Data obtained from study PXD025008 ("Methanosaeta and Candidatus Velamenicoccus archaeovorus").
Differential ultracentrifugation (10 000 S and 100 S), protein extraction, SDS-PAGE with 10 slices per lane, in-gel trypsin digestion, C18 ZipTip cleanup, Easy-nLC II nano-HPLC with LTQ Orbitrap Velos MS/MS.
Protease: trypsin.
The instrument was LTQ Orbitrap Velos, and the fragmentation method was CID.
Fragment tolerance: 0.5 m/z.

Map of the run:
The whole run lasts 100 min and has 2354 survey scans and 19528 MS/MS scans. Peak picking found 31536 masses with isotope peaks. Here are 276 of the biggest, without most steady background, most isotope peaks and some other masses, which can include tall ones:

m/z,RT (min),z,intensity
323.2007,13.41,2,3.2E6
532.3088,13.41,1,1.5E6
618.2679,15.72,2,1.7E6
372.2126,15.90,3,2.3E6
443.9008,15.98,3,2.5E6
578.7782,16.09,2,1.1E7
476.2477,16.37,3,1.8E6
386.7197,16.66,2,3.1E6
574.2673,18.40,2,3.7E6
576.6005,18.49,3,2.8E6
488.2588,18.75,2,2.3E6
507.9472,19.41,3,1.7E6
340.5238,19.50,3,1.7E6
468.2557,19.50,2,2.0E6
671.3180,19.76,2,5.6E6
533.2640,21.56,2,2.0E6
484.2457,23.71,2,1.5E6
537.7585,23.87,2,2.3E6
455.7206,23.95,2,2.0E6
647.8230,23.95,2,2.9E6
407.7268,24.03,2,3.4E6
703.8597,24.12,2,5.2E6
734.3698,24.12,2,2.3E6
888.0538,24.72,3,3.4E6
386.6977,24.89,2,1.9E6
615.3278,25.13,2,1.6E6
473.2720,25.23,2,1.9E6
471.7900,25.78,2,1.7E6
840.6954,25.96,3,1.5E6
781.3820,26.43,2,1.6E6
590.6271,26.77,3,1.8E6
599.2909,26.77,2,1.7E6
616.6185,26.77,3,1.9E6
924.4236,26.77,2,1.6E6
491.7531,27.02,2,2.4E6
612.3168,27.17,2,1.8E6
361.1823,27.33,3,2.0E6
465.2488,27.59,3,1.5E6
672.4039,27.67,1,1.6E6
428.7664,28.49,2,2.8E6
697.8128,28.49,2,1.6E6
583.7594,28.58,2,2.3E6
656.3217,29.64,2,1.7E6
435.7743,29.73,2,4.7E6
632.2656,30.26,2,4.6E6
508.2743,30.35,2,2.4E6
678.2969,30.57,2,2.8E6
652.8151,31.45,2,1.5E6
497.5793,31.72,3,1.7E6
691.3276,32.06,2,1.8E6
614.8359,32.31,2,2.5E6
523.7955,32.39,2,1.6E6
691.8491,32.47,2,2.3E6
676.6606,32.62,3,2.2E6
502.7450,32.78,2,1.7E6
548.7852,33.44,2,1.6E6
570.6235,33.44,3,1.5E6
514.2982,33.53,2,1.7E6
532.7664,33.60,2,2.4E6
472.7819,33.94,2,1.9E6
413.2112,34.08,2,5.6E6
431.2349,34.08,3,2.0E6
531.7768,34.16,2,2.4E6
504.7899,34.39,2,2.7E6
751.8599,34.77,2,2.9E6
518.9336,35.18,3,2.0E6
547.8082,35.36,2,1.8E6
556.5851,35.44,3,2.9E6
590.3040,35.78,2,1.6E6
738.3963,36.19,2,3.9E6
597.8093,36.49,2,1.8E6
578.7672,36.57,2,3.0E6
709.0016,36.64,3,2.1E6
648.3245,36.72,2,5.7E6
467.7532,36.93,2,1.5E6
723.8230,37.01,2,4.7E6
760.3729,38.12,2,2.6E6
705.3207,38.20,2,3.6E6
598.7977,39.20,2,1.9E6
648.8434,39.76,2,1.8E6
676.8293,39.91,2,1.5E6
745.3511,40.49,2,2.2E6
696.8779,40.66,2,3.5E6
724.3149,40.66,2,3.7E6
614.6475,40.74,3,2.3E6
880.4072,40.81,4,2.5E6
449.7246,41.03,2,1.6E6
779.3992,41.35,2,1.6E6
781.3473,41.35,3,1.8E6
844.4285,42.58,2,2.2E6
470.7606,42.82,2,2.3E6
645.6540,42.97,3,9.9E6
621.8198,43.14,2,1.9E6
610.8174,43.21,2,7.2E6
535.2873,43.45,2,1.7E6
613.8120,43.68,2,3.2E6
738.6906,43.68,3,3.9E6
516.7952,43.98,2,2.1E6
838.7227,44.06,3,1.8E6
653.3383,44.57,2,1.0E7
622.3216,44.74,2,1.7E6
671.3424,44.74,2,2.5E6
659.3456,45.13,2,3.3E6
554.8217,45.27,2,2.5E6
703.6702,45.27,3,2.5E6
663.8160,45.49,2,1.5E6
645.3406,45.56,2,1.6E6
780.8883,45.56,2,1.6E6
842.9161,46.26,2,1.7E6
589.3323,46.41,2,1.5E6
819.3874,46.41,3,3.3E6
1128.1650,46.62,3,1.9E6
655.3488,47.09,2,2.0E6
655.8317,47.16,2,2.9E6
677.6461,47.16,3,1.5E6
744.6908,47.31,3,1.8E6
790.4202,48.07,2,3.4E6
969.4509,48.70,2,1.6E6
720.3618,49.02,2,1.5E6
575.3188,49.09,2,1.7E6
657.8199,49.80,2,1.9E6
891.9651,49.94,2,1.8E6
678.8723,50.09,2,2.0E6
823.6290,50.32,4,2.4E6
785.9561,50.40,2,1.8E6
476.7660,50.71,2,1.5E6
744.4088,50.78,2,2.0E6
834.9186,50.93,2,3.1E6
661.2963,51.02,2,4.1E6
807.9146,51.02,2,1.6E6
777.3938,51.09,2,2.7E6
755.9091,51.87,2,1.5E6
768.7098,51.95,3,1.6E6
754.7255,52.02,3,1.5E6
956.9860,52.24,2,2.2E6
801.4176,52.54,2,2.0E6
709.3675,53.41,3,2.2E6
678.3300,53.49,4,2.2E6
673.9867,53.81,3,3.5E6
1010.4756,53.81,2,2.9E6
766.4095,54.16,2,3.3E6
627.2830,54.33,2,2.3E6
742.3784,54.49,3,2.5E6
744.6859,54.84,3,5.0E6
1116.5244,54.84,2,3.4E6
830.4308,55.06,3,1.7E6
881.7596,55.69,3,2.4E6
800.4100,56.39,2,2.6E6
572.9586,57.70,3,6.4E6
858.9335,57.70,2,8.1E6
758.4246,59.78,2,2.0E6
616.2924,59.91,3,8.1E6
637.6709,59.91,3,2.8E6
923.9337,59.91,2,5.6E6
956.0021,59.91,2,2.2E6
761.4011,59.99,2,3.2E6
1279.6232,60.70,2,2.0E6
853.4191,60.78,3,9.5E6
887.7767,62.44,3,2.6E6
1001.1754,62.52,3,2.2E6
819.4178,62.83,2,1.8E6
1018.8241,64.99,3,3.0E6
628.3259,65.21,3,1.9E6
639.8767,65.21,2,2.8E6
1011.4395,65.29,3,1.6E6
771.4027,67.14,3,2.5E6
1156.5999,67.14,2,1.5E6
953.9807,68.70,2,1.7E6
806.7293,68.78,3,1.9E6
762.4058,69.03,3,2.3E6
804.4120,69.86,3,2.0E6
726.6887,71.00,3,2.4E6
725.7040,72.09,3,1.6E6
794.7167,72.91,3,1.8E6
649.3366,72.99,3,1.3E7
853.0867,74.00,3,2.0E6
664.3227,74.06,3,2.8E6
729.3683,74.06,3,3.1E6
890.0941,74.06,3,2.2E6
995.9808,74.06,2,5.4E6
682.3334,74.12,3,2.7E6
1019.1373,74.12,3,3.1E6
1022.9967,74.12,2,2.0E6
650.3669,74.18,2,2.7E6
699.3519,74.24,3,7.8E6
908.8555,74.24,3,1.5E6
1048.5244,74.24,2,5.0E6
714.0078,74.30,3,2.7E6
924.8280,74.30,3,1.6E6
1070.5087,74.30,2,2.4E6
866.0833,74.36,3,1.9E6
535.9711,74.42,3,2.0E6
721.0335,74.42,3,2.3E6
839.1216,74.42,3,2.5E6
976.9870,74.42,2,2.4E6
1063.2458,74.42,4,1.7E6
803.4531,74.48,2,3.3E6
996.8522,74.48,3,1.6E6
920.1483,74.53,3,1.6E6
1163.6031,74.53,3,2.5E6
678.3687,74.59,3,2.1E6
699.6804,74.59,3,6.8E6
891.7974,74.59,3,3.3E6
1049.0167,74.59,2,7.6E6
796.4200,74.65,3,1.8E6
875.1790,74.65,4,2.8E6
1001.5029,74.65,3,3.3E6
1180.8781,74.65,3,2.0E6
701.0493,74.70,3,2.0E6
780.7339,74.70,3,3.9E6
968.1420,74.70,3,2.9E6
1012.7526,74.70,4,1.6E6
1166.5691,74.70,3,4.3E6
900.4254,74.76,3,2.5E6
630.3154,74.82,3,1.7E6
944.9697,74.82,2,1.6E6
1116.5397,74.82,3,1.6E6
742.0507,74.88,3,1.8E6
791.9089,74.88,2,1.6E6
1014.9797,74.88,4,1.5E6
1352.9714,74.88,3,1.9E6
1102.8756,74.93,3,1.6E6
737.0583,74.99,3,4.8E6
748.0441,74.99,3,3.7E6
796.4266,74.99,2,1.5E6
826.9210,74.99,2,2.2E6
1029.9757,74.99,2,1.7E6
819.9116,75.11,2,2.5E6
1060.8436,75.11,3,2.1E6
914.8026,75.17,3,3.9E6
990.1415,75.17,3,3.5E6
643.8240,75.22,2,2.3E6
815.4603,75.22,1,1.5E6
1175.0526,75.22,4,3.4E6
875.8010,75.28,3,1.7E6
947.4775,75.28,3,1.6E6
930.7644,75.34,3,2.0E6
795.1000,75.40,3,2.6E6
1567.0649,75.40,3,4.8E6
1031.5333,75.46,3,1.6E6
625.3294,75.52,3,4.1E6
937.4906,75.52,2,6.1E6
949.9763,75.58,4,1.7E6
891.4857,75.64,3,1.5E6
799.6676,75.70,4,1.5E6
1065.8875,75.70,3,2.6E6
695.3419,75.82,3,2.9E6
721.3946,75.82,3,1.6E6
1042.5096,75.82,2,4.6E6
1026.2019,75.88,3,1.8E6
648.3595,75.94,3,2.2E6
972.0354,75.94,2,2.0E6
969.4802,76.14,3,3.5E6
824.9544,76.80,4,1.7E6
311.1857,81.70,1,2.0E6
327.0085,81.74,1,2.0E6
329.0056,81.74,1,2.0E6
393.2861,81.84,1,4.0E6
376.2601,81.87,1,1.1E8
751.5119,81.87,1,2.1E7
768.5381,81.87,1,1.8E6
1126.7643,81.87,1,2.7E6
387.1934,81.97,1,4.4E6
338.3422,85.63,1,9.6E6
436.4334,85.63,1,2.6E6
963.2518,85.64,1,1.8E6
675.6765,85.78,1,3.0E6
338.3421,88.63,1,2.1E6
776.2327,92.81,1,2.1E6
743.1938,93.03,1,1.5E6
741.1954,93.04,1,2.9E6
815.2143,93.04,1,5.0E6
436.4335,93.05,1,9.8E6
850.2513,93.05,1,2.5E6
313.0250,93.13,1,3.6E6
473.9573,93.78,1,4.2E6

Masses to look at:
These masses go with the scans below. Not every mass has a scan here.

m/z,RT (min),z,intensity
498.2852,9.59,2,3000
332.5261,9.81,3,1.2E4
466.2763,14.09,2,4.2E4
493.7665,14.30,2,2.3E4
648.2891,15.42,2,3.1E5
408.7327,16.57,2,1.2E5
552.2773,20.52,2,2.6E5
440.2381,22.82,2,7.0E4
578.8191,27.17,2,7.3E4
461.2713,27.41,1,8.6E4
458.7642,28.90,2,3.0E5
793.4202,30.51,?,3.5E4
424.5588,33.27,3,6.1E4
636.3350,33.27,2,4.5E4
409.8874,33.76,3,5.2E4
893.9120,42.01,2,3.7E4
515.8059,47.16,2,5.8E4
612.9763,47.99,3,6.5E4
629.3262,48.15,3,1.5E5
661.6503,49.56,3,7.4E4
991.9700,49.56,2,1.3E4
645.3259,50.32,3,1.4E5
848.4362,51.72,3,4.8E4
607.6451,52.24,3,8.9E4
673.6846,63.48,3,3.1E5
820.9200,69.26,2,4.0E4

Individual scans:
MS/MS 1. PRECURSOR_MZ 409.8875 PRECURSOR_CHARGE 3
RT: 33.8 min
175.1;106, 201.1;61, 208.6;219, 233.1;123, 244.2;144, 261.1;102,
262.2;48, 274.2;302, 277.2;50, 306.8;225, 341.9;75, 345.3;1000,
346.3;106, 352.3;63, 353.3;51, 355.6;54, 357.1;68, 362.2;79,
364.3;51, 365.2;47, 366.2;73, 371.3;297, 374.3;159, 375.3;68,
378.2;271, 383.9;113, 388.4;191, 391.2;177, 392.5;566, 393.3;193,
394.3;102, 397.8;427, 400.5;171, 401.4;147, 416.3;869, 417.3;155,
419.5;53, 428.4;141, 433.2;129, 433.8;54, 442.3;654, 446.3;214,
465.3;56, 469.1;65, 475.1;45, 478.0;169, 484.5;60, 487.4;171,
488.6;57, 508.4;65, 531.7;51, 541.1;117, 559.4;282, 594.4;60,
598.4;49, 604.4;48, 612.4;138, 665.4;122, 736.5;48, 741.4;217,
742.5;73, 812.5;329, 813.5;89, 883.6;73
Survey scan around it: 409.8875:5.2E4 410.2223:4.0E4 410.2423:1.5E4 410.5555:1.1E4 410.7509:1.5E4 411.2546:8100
Peak identities: [(175.1, "y1 +R"), (274.2, "y2 +V"), (345.3, "y3 +A"), (416.3, "y4 +A"), (208.6, "y4²⁺"), (487.4, "y5 +A"), (244.2, "y5²⁺"), (366.2, "y7²⁺ +DE"), (484.5, "y9²⁺ +HV"), (541.1, "y10²⁺ +L"), (261.1, "b2 +FL"), (612.4, "b5 +HVD"), (306.8, "b5²⁺"), (741.4, "b6 +E"), (371.3, "b6²⁺"), (812.5, "b7 +A"), (883.6, "b8 +A"), (442.3, "b8²⁺"), (478.0, "b9²⁺ +A"), (598.4, "y6-H2O"), (594.4, "b5-H2O"), (362.2, "b6-H2O²⁺"), (397.8, "b7-H2O²⁺"), (233.1, "a2"), (417.3, "y4 13C"), (742.5, "b6 13C"), (813.5, "b7 13C")]
Possible sequences:
1) FLHVDEAAAVR | 0.99

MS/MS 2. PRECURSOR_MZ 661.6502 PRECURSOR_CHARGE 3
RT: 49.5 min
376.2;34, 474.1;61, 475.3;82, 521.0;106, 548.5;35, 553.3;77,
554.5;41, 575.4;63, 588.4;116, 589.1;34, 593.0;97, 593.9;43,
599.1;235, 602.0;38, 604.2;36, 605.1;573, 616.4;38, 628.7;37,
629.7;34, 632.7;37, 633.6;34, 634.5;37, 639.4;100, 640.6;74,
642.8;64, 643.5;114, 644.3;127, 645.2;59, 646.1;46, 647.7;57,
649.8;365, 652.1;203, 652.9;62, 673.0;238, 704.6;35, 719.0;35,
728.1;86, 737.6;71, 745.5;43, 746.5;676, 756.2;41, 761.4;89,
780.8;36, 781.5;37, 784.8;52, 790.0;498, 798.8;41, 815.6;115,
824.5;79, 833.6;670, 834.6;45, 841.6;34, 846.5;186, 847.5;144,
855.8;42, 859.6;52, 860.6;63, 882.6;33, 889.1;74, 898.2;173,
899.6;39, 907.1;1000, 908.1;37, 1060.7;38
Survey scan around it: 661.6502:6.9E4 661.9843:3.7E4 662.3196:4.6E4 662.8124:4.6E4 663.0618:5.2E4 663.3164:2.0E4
Peak identities: [(553.3, "y5"), (644.3, "y12²⁺"), (673.0, "y13²⁺ +G"), (746.5, "y14²⁺ +F"), (790.0, "y15²⁺ +S"), (833.6, "y16²⁺ +S"), (907.1, "y17²⁺ +F"), (605.1, "y17³⁺"), (639.4, "b6")]
Possible sequences:
1) GIFSSFGTQAM(+15.99)TADGAIHR | 0.90

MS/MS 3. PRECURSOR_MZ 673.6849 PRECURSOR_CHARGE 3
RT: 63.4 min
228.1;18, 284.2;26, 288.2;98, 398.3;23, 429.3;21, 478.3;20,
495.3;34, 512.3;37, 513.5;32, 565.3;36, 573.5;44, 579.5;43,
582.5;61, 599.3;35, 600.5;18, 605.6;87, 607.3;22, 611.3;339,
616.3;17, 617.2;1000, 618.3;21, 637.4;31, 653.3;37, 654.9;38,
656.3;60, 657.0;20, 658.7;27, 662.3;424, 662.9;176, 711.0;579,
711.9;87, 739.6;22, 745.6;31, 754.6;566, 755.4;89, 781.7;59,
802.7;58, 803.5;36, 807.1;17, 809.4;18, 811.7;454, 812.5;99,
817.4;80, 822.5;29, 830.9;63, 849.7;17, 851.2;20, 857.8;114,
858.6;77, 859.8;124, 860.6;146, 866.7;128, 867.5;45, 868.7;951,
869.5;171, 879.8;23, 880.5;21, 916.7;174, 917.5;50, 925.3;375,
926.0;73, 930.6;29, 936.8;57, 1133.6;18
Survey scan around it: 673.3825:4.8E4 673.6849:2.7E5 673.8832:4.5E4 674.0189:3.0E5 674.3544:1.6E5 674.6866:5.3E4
Peak identities: [(288.2, "y2 +LR"), (605.6, "y10²⁺"), (662.3, "y11²⁺ +N"), (711.0, "y12²⁺ +P"), (754.6, "y13²⁺ +S"), (811.7, "y14²⁺ +N"), (868.7, "y15²⁺ +N"), (925.3, "y16²⁺ +L"), (617.2, "y16³⁺"), (284.2, "b3 +GIL"), (398.3, "b4 +N"), (512.3, "b5 +N"), (599.3, "b6 +S"), (866.7, "b16²⁺"), (656.3, "y5-H2O"), (495.3, "b5-NH3"), (857.8, "b16-H2O²⁺ or b16-NH3²⁺"), (859.8, "y15-H2O²⁺ or y15-NH3²⁺"), (600.5, "b6 13C")]
Possible sequences:
1) GILNNSPNAIFGFDRDLR | 0.99

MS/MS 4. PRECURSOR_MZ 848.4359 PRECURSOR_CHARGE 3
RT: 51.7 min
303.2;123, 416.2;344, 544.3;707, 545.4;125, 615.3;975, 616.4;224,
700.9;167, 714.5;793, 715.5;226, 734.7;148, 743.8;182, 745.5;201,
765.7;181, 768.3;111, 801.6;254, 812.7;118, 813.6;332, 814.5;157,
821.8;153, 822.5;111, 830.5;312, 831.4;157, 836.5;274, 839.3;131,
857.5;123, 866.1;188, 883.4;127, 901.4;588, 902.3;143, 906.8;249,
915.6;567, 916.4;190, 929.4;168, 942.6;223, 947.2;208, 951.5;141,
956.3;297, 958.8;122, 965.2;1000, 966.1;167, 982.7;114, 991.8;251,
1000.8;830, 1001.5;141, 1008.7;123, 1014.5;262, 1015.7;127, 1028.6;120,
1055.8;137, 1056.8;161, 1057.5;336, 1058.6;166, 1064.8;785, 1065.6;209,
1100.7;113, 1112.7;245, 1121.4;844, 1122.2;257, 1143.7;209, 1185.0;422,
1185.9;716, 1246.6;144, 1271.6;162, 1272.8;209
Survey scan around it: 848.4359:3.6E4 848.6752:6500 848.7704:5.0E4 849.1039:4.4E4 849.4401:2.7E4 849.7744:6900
Peak identities: [(303.2, "y2 +QR"), (416.2, "y3 +L"), (544.3, "y4 +Q"), (615.3, "y5 +A"), (714.5, "y6 +V"), (813.6, "y7 +V"), (942.6, "y8 +E"), (1057.5, "y9 +D"), (1272.8, "y11 +SQ"), (700.9, "y13²⁺ +GA"), (765.7, "y14²⁺ +E"), (821.8, "y15²⁺ +I"), (901.4, "b9"), (1014.5, "b10 +I"), (1143.7, "b11 +E"), (1271.6, "b13 +GA"), (743.8, "b15²⁺ +SQ"), (801.6, "b16²⁺ +D"), (866.1, "b17²⁺ +E"), (915.6, "b18²⁺ +V"), (965.2, "b19²⁺ +V"), (1000.8, "b20²⁺ +A"), (1064.8, "b21²⁺ +Q"), (1121.4, "b22²⁺ +L"), (1185.0, "b23²⁺ +Q"), (883.4, "b9-H2O"), (545.4, "y4 13C"), (616.4, "y5 13C"), (715.5, "y6 13C"), (814.5, "y7 13C"), (902.3, "b9 13C"), (1058.6, "y9 13C")]
Possible sequences:
1) TTGEKEVGVIEGASQDEVVAQLQR | 0.99

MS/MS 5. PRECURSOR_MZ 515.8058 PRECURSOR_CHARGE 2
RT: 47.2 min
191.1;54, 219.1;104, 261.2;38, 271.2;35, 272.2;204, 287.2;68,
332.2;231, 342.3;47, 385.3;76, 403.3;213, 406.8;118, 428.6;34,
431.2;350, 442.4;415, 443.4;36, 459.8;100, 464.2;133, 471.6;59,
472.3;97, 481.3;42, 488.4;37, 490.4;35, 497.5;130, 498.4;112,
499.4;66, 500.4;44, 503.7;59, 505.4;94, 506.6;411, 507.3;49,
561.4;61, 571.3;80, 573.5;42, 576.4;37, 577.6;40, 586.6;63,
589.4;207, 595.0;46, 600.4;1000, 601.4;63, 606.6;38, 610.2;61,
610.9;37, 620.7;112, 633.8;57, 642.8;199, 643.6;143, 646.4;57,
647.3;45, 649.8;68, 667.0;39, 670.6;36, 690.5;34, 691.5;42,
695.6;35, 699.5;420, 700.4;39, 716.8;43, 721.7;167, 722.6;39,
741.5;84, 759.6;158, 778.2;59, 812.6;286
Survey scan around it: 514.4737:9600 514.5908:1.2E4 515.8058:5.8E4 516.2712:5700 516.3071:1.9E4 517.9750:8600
Peak identities: [(272.2, "y2 +PR"), (385.3, "y3 +L"), (442.4, "y4 +G"), (600.4, "y6 +SA"), (699.5, "y7 +V"), (812.6, "y8 +L"), (406.8, "y8²⁺"), (219.1, "b2 +FA"), (332.2, "b3 +L"), (431.2, "b4 +V"), (589.4, "b6 +SA"), (646.4, "b7 +G"), (759.6, "b8 +L"), (571.3, "b6-H2O"), (741.5, "b8-H2O"), (191.1, "a2"), (403.3, "a4"), (506.6, "precursor-H2O²⁺"), (443.4, "y4 13C"), (601.4, "y6 13C"), (700.4, "y7 13C")]
Possible sequences:
1) FALVSAGLPR | 0.99

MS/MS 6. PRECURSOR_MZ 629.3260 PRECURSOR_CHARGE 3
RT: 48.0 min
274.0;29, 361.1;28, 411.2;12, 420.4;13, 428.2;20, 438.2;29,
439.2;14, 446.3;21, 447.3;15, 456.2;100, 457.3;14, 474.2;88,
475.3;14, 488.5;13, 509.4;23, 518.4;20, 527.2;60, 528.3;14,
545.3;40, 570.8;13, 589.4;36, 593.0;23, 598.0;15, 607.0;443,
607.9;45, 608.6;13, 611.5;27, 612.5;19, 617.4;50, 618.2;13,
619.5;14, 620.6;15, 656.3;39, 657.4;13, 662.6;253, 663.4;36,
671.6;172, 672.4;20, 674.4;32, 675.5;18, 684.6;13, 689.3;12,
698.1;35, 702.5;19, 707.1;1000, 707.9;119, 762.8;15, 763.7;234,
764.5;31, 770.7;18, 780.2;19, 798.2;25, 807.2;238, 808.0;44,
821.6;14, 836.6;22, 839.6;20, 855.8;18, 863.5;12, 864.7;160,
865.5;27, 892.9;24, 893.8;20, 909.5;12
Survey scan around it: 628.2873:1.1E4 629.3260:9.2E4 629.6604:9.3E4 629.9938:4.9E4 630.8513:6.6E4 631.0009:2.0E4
Peak identities: [(518.4, "y5"), (589.4, "y6 +A"), (607.0, "y11²⁺"), (671.6, "y12²⁺ +E"), (707.1, "y13²⁺ +A"), (763.7, "y14²⁺ +L"), (807.2, "y15²⁺ +S"), (864.7, "y16²⁺ +D"), (892.9, "y17²⁺ +G"), (274.0, "b3 +TGD"), (361.1, "b4 +S"), (474.2, "b5 +L"), (545.3, "b6 +A"), (674.4, "b7 +E"), (662.6, "y12-H2O²⁺"), (456.2, "b5-H2O"), (527.2, "b6-H2O"), (656.3, "b7-H2O"), (457.3, "b5-H2O 13C"), (475.3, "b5 13C"), (528.3, "b6-H2O 13C"), (657.4, "b7-H2O 13C"), (675.5, "b7 13C")]
Possible sequences:
1) TGDSLAEPYIHIAAATQK | 0.99

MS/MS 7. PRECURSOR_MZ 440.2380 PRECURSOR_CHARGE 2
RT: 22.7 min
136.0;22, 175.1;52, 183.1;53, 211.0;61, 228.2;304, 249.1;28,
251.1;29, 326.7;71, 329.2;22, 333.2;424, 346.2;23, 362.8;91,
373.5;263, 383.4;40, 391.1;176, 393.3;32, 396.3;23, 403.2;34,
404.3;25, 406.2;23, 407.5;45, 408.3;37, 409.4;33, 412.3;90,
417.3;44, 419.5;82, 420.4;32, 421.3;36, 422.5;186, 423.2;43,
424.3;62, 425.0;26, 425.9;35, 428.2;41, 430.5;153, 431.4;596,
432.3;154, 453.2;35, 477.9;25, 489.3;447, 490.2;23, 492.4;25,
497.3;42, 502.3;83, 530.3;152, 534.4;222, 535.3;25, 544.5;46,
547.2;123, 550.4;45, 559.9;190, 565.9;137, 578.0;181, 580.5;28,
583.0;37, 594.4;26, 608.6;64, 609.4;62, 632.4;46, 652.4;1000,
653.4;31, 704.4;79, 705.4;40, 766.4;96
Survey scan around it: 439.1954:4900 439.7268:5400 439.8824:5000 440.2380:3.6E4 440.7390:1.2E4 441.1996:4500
Peak identities: [(175.1, "y1 +R"), (333.2, "y3 +GT"), (432.3, "y4 +V"), (489.3, "y5 +G"), (652.4, "y6 +Y"), (766.4, "y7 +N"), (228.2, "b2 +LN"), (391.1, "b3 +Y"), (547.2, "b5 +GV"), (705.4, "b7 +GT"), (211.0, "b2-NH3"), (530.3, "b5-NH3"), (431.4, "precursor-H2O²⁺"), (136.0, "imm(Y)"), (490.2, "y5 13C"), (653.4, "y6 13C")]
Possible sequences:
1) LNYGVGTR | 0.99

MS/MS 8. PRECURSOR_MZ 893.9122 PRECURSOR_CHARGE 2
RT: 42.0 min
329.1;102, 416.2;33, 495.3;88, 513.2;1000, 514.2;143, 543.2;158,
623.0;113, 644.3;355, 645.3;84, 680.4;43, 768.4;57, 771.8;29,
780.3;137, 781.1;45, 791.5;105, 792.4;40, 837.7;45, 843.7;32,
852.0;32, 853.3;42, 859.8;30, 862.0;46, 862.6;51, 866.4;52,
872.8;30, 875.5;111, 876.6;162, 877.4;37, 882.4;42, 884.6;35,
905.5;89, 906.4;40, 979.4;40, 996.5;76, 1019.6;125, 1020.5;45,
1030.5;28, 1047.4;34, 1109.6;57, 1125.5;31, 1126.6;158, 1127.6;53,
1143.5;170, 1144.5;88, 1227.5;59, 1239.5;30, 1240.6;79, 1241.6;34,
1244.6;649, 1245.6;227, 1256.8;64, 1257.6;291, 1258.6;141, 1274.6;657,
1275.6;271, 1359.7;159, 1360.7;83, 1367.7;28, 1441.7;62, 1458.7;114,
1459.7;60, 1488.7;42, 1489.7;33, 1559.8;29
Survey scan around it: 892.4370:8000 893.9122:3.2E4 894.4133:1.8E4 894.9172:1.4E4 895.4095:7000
Peak identities: [(329.1, "y3 +PGR"), (416.2, "y4 +S"), (513.2, "y5 +P"), (644.3, "y6 +M"), (791.5, "y7 +F"), (905.5, "y8 +N"), (1019.6, "y9 +N"), (1244.6, "y11 +PQ"), (623.0, "y11²⁺"), (1359.7, "y12 +D"), (680.4, "y12²⁺"), (1488.7, "y13 +E"), (1559.8, "y14 +A"), (780.3, "y14²⁺"), (543.2, "b5"), (768.4, "b7 +PQ"), (882.4, "b8 +N"), (996.5, "b9 +N"), (1143.5, "b10 +F"), (1274.6, "b11 +M"), (1458.7, "b13 +PS"), (495.3, "y5-H2O"), (1227.5, "y11-NH3"), (979.4, "b9-NH3"), (1125.5, "b10-H2O"), (1126.6, "b10-NH3"), (1257.6, "b11-NH3"), (1441.7, "b13-NH3"), (514.2, "y5 13C"), (645.3, "y6 13C"), (792.4, "y7 13C"), (906.4, "y8 13C"), (1020.5, "y9 13C"), (1127.6, "b10-NH3 13C"), (1144.5, "b10 13C"), (1245.6, "y11 13C"), (1258.6, "b11-NH3 13C"), (1275.6, "b11 13C"), (1360.7, "y12 13C"), (1459.7, "b13 13C"), (1489.7, "y13 13C")]
Possible sequences:
1) INAEDPQNNFMPSPGR | 0.99

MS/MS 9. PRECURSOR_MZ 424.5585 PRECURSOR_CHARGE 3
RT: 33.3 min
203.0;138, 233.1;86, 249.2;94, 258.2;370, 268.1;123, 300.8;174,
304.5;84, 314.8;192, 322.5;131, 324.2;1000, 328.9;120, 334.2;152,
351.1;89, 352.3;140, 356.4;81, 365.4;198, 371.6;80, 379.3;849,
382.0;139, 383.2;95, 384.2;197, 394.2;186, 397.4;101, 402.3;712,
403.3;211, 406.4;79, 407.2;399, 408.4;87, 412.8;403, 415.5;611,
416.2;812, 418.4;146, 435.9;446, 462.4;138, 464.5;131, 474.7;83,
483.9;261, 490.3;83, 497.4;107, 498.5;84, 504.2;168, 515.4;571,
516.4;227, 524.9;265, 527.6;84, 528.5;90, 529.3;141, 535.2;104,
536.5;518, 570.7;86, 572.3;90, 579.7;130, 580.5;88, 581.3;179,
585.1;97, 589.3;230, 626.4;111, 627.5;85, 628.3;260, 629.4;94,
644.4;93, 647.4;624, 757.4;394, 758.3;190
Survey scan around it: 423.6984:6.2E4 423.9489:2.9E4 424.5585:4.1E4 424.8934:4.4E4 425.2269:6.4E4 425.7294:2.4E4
Peak identities: [(402.3, "y4"), (515.4, "y5 +I"), (258.2, "y5²⁺"), (644.4, "y6 +E"), (529.3, "b4"), (628.3, "b5 +V"), (314.8, "b5²⁺"), (757.4, "b6 +E"), (379.3, "b6²⁺"), (435.9, "b7²⁺ +I"), (464.5, "b8²⁺ +G"), (403.3, "y4 13C"), (516.4, "y5 13C"), (629.4, "b5 13C"), (758.3, "b6 13C")]
Possible sequences:
1) YHVEVEIGTPK | 0.98

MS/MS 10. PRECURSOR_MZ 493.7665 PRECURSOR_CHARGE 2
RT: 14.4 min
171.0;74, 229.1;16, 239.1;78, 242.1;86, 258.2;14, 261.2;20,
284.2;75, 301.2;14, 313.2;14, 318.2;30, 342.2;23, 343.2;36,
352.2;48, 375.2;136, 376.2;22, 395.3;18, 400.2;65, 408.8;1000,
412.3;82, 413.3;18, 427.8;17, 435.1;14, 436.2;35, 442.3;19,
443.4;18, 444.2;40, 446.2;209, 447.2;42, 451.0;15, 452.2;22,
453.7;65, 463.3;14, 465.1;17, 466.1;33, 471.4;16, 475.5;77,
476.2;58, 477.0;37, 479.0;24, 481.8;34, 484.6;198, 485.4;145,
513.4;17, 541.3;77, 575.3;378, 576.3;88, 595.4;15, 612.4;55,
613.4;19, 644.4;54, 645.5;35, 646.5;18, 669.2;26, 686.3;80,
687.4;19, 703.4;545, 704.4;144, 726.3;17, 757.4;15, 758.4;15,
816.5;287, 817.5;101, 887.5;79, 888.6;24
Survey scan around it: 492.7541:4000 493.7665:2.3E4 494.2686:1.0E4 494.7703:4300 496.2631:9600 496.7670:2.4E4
Peak identities: [(318.2, "y4"), (375.2, "y5 +G"), (446.2, "y6 +A"), (575.3, "y7 +E"), (703.4, "y8 +Q"), (352.2, "y8²⁺"), (816.5, "y9 +I"), (408.8, "y9²⁺"), (887.5, "y10 +A"), (171.0, "b2 +VA"), (284.2, "b3 +I"), (412.3, "b4 +Q"), (541.3, "b5 +E"), (612.4, "b6 +A"), (686.3, "y8-NH3"), (484.6, "precursor-H2O²⁺"), (376.2, "y5 13C"), (413.3, "b4 13C"), (447.2, "y6 13C"), (576.3, "y7 13C"), (613.4, "b6 13C"), (687.4, "y8-NH3 13C"), (704.4, "y8 13C"), (817.5, "y9 13C"), (888.6, "y10 13C")]
Possible sequences:
1) VAIQEAGGGGK | 0.99

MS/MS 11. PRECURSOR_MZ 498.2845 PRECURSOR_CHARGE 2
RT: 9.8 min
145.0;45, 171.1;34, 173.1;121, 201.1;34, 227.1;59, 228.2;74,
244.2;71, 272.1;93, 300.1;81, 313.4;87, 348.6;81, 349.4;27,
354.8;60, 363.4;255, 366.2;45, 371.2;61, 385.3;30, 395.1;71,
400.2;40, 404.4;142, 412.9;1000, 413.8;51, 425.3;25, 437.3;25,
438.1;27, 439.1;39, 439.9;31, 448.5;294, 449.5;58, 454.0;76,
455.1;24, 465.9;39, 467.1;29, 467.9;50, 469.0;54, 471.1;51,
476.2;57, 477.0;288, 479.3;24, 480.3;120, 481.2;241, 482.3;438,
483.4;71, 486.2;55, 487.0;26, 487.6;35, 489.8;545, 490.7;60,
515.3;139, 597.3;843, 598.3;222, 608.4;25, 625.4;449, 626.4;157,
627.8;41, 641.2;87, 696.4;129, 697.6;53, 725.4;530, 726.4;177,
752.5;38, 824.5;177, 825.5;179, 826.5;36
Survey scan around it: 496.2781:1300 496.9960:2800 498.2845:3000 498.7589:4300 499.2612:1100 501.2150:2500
Peak identities: [(244.2, "y2 +PK"), (400.2, "y3 +R"), (625.4, "y5 +PQ"), (313.4, "y5²⁺"), (696.4, "y6 +A"), (348.6, "y6²⁺"), (825.5, "y7 +E"), (171.1, "b2 +VA"), (300.1, "b3 +E"), (371.2, "b4 +A"), (752.5, "b7 +PQR"), (227.1, "y2-NH3"), (608.4, "y5-NH3"), (404.4, "y7-H2O²⁺"), (272.1, "a3"), (626.4, "y5 13C"), (697.6, "y6 13C"), (826.5, "y7 13C")]
Possible sequences:
1) VAEAPQRPK | 0.99

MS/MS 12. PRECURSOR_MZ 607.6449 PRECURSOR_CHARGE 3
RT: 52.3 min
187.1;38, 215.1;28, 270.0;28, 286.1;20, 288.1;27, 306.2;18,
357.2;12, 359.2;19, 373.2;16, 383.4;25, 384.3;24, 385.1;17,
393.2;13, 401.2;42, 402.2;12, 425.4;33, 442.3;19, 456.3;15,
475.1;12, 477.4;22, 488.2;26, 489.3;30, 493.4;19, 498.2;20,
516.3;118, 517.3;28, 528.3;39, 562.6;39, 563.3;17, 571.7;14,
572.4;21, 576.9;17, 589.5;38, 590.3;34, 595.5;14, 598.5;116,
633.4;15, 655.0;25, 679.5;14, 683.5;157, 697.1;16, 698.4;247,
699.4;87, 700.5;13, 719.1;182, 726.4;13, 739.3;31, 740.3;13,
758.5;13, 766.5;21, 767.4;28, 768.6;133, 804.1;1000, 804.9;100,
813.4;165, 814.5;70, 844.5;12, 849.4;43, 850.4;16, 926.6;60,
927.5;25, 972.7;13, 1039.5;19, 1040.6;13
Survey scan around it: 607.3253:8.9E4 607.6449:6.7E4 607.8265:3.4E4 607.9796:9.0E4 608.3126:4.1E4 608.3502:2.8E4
Peak identities: [(849.4, "y7"), (425.4, "y7²⁺"), (489.3, "y8²⁺ +K"), (598.5, "y10²⁺ +AF"), (655.0, "y11²⁺ +L"), (683.5, "y12²⁺ +G"), (719.1, "y13²⁺ +A"), (768.6, "y14²⁺ +V"), (804.1, "y15²⁺ +A"), (215.1, "b2 +TI"), (286.1, "b3 +A"), (288.1, "y2-H2O"), (187.1, "a2"), (850.4, "y7 13C")]
Possible sequences:
1) TIAVAGLAFKPDTDDMR | 0.99

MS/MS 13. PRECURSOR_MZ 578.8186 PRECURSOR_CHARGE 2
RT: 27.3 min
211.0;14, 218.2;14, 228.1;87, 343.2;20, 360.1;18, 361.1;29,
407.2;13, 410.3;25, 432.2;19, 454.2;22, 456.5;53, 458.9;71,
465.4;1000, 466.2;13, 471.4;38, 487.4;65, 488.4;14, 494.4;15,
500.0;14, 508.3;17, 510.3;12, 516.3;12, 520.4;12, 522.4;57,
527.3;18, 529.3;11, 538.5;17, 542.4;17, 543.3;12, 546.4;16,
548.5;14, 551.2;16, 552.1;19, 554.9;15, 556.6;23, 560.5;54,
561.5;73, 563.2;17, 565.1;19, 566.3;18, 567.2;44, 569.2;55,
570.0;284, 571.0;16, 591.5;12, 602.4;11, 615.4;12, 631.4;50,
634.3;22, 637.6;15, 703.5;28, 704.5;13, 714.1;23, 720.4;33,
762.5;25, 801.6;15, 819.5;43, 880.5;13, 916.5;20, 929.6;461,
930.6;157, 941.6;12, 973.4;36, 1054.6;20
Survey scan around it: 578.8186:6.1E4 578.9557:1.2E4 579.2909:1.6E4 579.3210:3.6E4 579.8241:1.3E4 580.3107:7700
Peak identities: [(703.5, "y6"), (929.6, "y8 +PE"), (465.4, "y8²⁺"), (522.4, "y9²⁺ +N"), (228.1, "b2 +IN"), (454.2, "b4 +PE"), (471.4, "y4-NH3"), (570.0, "precursor-H2O²⁺"), (704.5, "y6 13C"), (930.6, "y8 13C")]
Possible sequences:
1) INPETNTLVR | 0.95

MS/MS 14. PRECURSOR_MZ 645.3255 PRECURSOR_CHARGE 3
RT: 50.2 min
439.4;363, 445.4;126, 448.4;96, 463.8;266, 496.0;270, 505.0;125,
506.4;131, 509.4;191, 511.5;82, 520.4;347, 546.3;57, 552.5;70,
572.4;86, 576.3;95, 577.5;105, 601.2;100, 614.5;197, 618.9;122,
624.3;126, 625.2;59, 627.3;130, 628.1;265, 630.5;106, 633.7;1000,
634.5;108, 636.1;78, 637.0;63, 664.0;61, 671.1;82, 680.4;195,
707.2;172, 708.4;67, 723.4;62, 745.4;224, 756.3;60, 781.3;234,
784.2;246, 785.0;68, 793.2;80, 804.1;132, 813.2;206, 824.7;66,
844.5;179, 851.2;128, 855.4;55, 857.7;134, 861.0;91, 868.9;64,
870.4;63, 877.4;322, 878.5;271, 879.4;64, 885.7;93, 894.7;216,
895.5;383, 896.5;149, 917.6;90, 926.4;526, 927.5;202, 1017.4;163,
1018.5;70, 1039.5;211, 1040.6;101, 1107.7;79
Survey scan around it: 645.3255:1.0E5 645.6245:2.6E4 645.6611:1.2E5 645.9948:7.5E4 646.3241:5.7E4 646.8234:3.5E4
Peak identities: [(680.4, "y5"), (781.3, "y6 +T"), (895.5, "y7 +N"), (448.4, "y7²⁺"), (505.0, "y8²⁺ +I"), (793.2, "y14²⁺"), (855.4, "b8"), (926.4, "b9 +A"), (463.8, "b9²⁺"), (1039.5, "b10 +I"), (520.4, "b10²⁺"), (577.5, "b11²⁺ +N"), (628.1, "b12²⁺ +T"), (813.2, "b15²⁺ +QEI"), (894.7, "b16²⁺ +Y"), (618.9, "b12-H2O²⁺"), (804.1, "b15-H2O²⁺"), (896.5, "y7 13C"), (927.5, "b9 13C"), (1040.6, "b10 13C")]
Possible sequences:
1) DSFPHVTAAINTQEIYK | 0.99

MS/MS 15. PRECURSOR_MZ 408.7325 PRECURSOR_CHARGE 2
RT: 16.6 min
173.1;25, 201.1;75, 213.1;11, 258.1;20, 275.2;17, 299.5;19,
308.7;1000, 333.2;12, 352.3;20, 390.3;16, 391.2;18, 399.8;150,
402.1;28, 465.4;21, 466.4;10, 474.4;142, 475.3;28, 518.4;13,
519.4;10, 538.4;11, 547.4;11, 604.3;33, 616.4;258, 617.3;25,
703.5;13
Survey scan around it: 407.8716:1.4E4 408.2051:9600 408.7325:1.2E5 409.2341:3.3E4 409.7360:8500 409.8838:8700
Peak identities: [(333.2, "y3 +TGR"), (616.4, "y6 +PSV"), (308.7, "y6²⁺"), (352.3, "y7²⁺ +S"), (201.1, "b2 +IS"), (173.1, "a2"), (399.8, "precursor-H2O²⁺"), (617.3, "y6 13C")]
Possible sequences:
1) ISPSVTGR | 0.85
2) something else | 0.15

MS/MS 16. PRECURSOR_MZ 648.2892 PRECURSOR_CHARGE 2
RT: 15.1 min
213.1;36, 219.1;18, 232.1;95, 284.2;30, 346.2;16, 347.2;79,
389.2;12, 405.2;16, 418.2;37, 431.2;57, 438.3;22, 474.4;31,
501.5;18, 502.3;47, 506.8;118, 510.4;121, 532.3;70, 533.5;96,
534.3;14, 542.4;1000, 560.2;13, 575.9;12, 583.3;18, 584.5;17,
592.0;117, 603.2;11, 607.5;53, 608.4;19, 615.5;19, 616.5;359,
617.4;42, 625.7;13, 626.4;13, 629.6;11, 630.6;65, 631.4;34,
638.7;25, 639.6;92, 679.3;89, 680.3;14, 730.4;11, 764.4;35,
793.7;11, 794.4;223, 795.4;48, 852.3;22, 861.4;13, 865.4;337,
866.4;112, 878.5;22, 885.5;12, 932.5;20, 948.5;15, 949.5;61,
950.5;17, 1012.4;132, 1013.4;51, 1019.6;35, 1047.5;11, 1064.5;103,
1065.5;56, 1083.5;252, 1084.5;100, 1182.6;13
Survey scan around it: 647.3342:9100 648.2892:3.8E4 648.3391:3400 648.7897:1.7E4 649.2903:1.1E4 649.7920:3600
Peak identities: none
Possible sequences: no peptide assigned

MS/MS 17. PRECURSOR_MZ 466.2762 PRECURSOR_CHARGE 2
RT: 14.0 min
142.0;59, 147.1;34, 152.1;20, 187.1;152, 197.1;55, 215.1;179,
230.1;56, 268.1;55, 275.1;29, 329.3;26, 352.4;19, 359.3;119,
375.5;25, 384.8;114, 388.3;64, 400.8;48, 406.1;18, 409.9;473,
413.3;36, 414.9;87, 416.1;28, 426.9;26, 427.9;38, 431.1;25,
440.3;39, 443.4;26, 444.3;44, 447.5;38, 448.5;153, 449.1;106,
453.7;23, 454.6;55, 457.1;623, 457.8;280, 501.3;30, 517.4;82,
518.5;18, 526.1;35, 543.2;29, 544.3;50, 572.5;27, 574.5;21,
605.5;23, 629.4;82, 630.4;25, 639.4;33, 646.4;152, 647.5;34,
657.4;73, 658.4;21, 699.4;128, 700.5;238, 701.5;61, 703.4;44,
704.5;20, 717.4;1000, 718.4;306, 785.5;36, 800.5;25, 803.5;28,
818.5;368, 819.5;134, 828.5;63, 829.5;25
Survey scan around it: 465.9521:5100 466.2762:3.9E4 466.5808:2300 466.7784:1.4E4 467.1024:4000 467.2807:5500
Peak identities: [(147.1, "y1 +K"), (388.3, "y3 +IK"), (517.4, "y4 +E"), (646.4, "y5 +E"), (717.4, "y6 +A"), (359.3, "y6²⁺"), (818.5, "y7 +T"), (409.9, "y7²⁺"), (215.1, "b2 +IT"), (544.3, "b5 +AEE"), (657.4, "b6 +I"), (785.5, "b7 +K"), (699.4, "y6-H2O"), (700.5, "y6-NH3"), (800.5, "y7-H2O"), (197.1, "b2-H2O"), (639.4, "b6-H2O"), (187.1, "a2"), (629.4, "y5-NH3 or a6"), (457.1, "precursor-H2O²⁺"), (518.5, "y4 13C"), (647.5, "y5 13C"), (658.4, "b6 13C"), (701.5, "y6-NH3 13C"), (718.4, "y6 13C"), (819.5, "y7 13C")]
Possible sequences:
1) ITAEEIKK | 0.99

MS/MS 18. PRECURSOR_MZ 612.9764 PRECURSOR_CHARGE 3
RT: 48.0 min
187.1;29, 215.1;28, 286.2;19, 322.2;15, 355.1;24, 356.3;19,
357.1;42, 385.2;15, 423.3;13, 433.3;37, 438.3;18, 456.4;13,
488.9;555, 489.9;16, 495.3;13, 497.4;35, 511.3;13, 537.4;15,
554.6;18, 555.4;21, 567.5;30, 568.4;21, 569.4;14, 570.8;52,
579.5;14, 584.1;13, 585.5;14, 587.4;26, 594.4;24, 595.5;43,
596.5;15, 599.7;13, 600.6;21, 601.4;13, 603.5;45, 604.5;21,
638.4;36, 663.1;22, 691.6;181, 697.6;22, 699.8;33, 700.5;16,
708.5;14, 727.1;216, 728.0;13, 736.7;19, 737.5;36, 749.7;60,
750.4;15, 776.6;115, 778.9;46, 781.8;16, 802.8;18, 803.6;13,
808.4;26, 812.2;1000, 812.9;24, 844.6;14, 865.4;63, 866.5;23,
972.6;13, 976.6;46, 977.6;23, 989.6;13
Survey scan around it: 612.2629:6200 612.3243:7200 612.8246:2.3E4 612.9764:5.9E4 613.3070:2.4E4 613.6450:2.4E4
Compared with scan 12, this peptide measures about 15.99 Da heavier. The peaks in common include that scan's b2. Shifted by that mass, divided by the ion's charge: that scan's y7 to 865.4, y7²⁺ to 433.3, y8²⁺ to 497.4, y11²⁺ to 663.1, y12²⁺ to 691.6.
Peak identities: [(865.4, "y7"), (433.3, "y7²⁺"), (497.4, "y8²⁺ +K"), (570.8, "y9²⁺ +F"), (663.1, "y11²⁺ +LA"), (691.6, "y12²⁺ +G"), (727.1, "y13²⁺ +A"), (776.6, "y14²⁺ +V"), (812.2, "y15²⁺ +A"), (215.1, "b2 +TI"), (697.6, "b8"), (187.1, "a2"), (866.5, "y7 13C")]
Possible sequences:
1) TIAVAGLAFKPDTDDM(+15.99)R | 0.99

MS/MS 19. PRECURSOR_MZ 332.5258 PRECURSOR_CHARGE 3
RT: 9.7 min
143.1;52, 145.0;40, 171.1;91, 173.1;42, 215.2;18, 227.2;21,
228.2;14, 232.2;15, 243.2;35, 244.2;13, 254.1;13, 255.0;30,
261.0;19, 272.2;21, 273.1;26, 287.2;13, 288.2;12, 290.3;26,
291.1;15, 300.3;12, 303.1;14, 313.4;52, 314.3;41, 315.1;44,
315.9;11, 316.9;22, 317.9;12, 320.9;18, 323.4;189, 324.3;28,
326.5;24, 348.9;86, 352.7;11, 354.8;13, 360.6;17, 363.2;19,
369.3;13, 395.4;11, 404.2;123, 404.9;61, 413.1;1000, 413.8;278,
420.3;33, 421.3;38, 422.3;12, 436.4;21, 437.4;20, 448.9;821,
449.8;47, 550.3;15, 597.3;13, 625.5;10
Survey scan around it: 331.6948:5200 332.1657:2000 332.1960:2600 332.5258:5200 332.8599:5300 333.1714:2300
The same neutral mass as scan 11, in a different charge state and at about the same time. The peaks in common include that scan's b2, y5²⁺ and y6²⁺.
Peak identities: [(313.4, "y5²⁺"), (348.9, "y6²⁺ +A"), (413.1, "y7²⁺ +E"), (448.9, "y8²⁺ +A"), (171.1, "b2 +VA"), (404.2, "y7-H2O²⁺"), (143.1, "a2"), (272.2, "a3")]
Possible sequences:
1) VAEAPQRPK | 0.98

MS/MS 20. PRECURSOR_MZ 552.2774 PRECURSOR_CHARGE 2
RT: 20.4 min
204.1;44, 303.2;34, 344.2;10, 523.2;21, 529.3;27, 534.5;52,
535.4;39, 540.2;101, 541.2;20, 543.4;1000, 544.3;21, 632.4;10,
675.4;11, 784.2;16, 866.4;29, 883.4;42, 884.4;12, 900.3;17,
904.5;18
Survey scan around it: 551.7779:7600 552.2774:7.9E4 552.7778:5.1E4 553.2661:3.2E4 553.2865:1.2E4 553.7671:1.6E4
Peak identities: [(204.1, "y2 +GK"), (303.2, "y3 +V"), (675.4, "y6 +QPF"), (904.5, "y8 +DN"), (900.3, "b8"), (540.2, "b5-NH3"), (883.4, "b8-NH3"), (543.4, "precursor-H2O²⁺"), (541.2, "b5-NH3 13C"), (884.4, "b8-NH3 13C")]
Possible sequences:
1) QADNQPFVGK | 0.90

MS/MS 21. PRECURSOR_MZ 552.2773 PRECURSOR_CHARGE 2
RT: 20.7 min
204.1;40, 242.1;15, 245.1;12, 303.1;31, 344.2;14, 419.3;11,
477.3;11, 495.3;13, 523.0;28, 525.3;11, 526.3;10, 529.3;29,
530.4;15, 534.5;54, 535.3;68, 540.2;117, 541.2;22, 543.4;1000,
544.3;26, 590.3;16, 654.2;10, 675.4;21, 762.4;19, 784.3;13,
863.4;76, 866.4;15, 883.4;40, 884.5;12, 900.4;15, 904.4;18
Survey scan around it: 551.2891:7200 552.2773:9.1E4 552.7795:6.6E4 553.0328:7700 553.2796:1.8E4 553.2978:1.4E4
The same precursor as scan 20 and at about the same time. The peaks in common include scan 20's b8, y2, y3 and y6.
Peak identities: [(204.1, "y2 +GK"), (303.1, "y3 +V"), (675.4, "y6 +QPF"), (900.4, "b8"), (540.2, "b5-NH3"), (883.4, "b8-NH3"), (543.4, "precursor-H2O²⁺"), (541.2, "b5-NH3 13C"), (884.5, "b8-NH3 13C")]
Possible sequences:
1) QADNQPFVGK | 0.99

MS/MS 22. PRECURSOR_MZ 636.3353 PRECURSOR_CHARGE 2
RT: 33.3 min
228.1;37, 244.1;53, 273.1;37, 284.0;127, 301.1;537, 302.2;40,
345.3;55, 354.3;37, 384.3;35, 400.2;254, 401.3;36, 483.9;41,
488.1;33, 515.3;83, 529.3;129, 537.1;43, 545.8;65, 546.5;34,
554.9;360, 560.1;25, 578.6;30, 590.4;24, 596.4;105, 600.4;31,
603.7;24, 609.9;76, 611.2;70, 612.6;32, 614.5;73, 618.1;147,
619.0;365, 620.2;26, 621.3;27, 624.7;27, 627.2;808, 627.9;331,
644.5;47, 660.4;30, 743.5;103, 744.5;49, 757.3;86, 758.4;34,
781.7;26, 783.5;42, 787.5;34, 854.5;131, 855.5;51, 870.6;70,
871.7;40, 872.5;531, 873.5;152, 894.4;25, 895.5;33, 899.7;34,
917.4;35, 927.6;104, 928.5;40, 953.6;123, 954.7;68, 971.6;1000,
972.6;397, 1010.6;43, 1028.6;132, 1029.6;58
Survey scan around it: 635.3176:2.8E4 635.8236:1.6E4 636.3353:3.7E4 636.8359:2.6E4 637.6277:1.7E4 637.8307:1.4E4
The same neutral mass as scan 9, at another charge and at about the same time. The peaks in common include that scan's b4, b6, y5 and y6.
Peak identities: [(244.1, "y2 +PK"), (345.3, "y3 +T"), (515.3, "y5 +IG"), (644.5, "y6 +E"), (743.5, "y7 +V"), (872.5, "y8 +E"), (971.6, "y9 +V"), (554.9, "y10²⁺ +H"), (301.1, "b2 +YH"), (400.2, "b3 +V"), (529.3, "b4 +E"), (757.3, "b6 +VE"), (870.6, "b7 +I"), (927.6, "b8 +G"), (1028.6, "b9 +T"), (384.3, "y4-H2O"), (854.5, "y8-H2O"), (953.6, "y9-H2O"), (1010.6, "b9-H2O"), (273.1, "a2"), (600.4, "a5"), (627.2, "precursor-H2O²⁺"), (401.3, "b3 13C"), (744.5, "y7 13C"), (758.4, "b6 13C"), (871.7, "b7 13C"), (873.5, "y8 13C"), (928.5, "b8 13C"), (972.6, "y9 13C"), (1029.6, "b9 13C")]
Possible sequences:
1) YHVEVEIGTPK | 0.99

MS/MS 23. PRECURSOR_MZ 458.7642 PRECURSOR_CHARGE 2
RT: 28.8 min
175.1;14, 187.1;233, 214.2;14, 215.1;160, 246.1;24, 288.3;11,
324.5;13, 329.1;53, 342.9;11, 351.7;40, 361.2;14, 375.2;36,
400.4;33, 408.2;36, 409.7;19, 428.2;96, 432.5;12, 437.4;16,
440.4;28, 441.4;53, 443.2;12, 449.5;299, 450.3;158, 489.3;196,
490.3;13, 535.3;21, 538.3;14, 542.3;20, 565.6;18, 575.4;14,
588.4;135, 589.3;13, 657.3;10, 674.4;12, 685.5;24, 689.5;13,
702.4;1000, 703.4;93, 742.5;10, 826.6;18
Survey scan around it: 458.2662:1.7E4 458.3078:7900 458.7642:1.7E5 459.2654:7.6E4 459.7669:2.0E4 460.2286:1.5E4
Peak identities: [(175.1, "y1 +R"), (375.2, "y3 +SL"), (489.3, "y4 +N"), (588.4, "y5 +V"), (702.4, "y6 +N"), (351.7, "y6²⁺"), (408.2, "y7²⁺ +L"), (215.1, "b2 +TL"), (329.1, "b3 +N"), (428.2, "b4 +V"), (542.3, "b5 +N"), (685.5, "y6-NH3"), (187.1, "a2"), (449.5, "precursor-H2O²⁺"), (490.3, "y4 13C"), (589.3, "y5 13C"), (703.4, "y6 13C")]
Possible sequences:
1) TLNVNSLR | 0.99

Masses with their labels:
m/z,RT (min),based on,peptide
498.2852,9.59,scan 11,VAEAPQRPK
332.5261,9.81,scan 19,VAEAPQRPK
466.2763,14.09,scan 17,ITAEEIKK
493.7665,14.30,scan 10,VAIQEAGGGGK
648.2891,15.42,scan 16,unlabelled
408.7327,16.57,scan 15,ISPSVTGR
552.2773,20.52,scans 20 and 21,QADNQPFVGK
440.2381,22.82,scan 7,LNYGVGTR
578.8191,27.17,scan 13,INPETNTLVR
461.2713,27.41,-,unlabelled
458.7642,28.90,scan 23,TLNVNSLR
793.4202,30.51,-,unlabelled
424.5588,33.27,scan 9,YHVEVEIGTPK
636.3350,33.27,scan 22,YHVEVEIGTPK
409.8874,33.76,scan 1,FLHVDEAAAVR
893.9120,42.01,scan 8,INAEDPQNNFMPSPGR
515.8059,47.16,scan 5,FALVSAGLPR
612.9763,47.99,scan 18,TIAVAGLAFKPDTDDM(+15.99)R
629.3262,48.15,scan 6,TGDSLAEPYIHIAAATQK
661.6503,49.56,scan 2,GIFSSFGTQAM(+15.99)TADGAIHR
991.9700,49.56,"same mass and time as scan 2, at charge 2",GIFSSFGTQAM(+15.99)TADGAIHR
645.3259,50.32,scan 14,DSFPHVTAAINTQEIYK
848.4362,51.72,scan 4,TTGEKEVGVIEGASQDEVVAQLQR
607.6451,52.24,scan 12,TIAVAGLAFKPDTDDMR
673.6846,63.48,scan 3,GILNNSPNAIFGFDRDLR
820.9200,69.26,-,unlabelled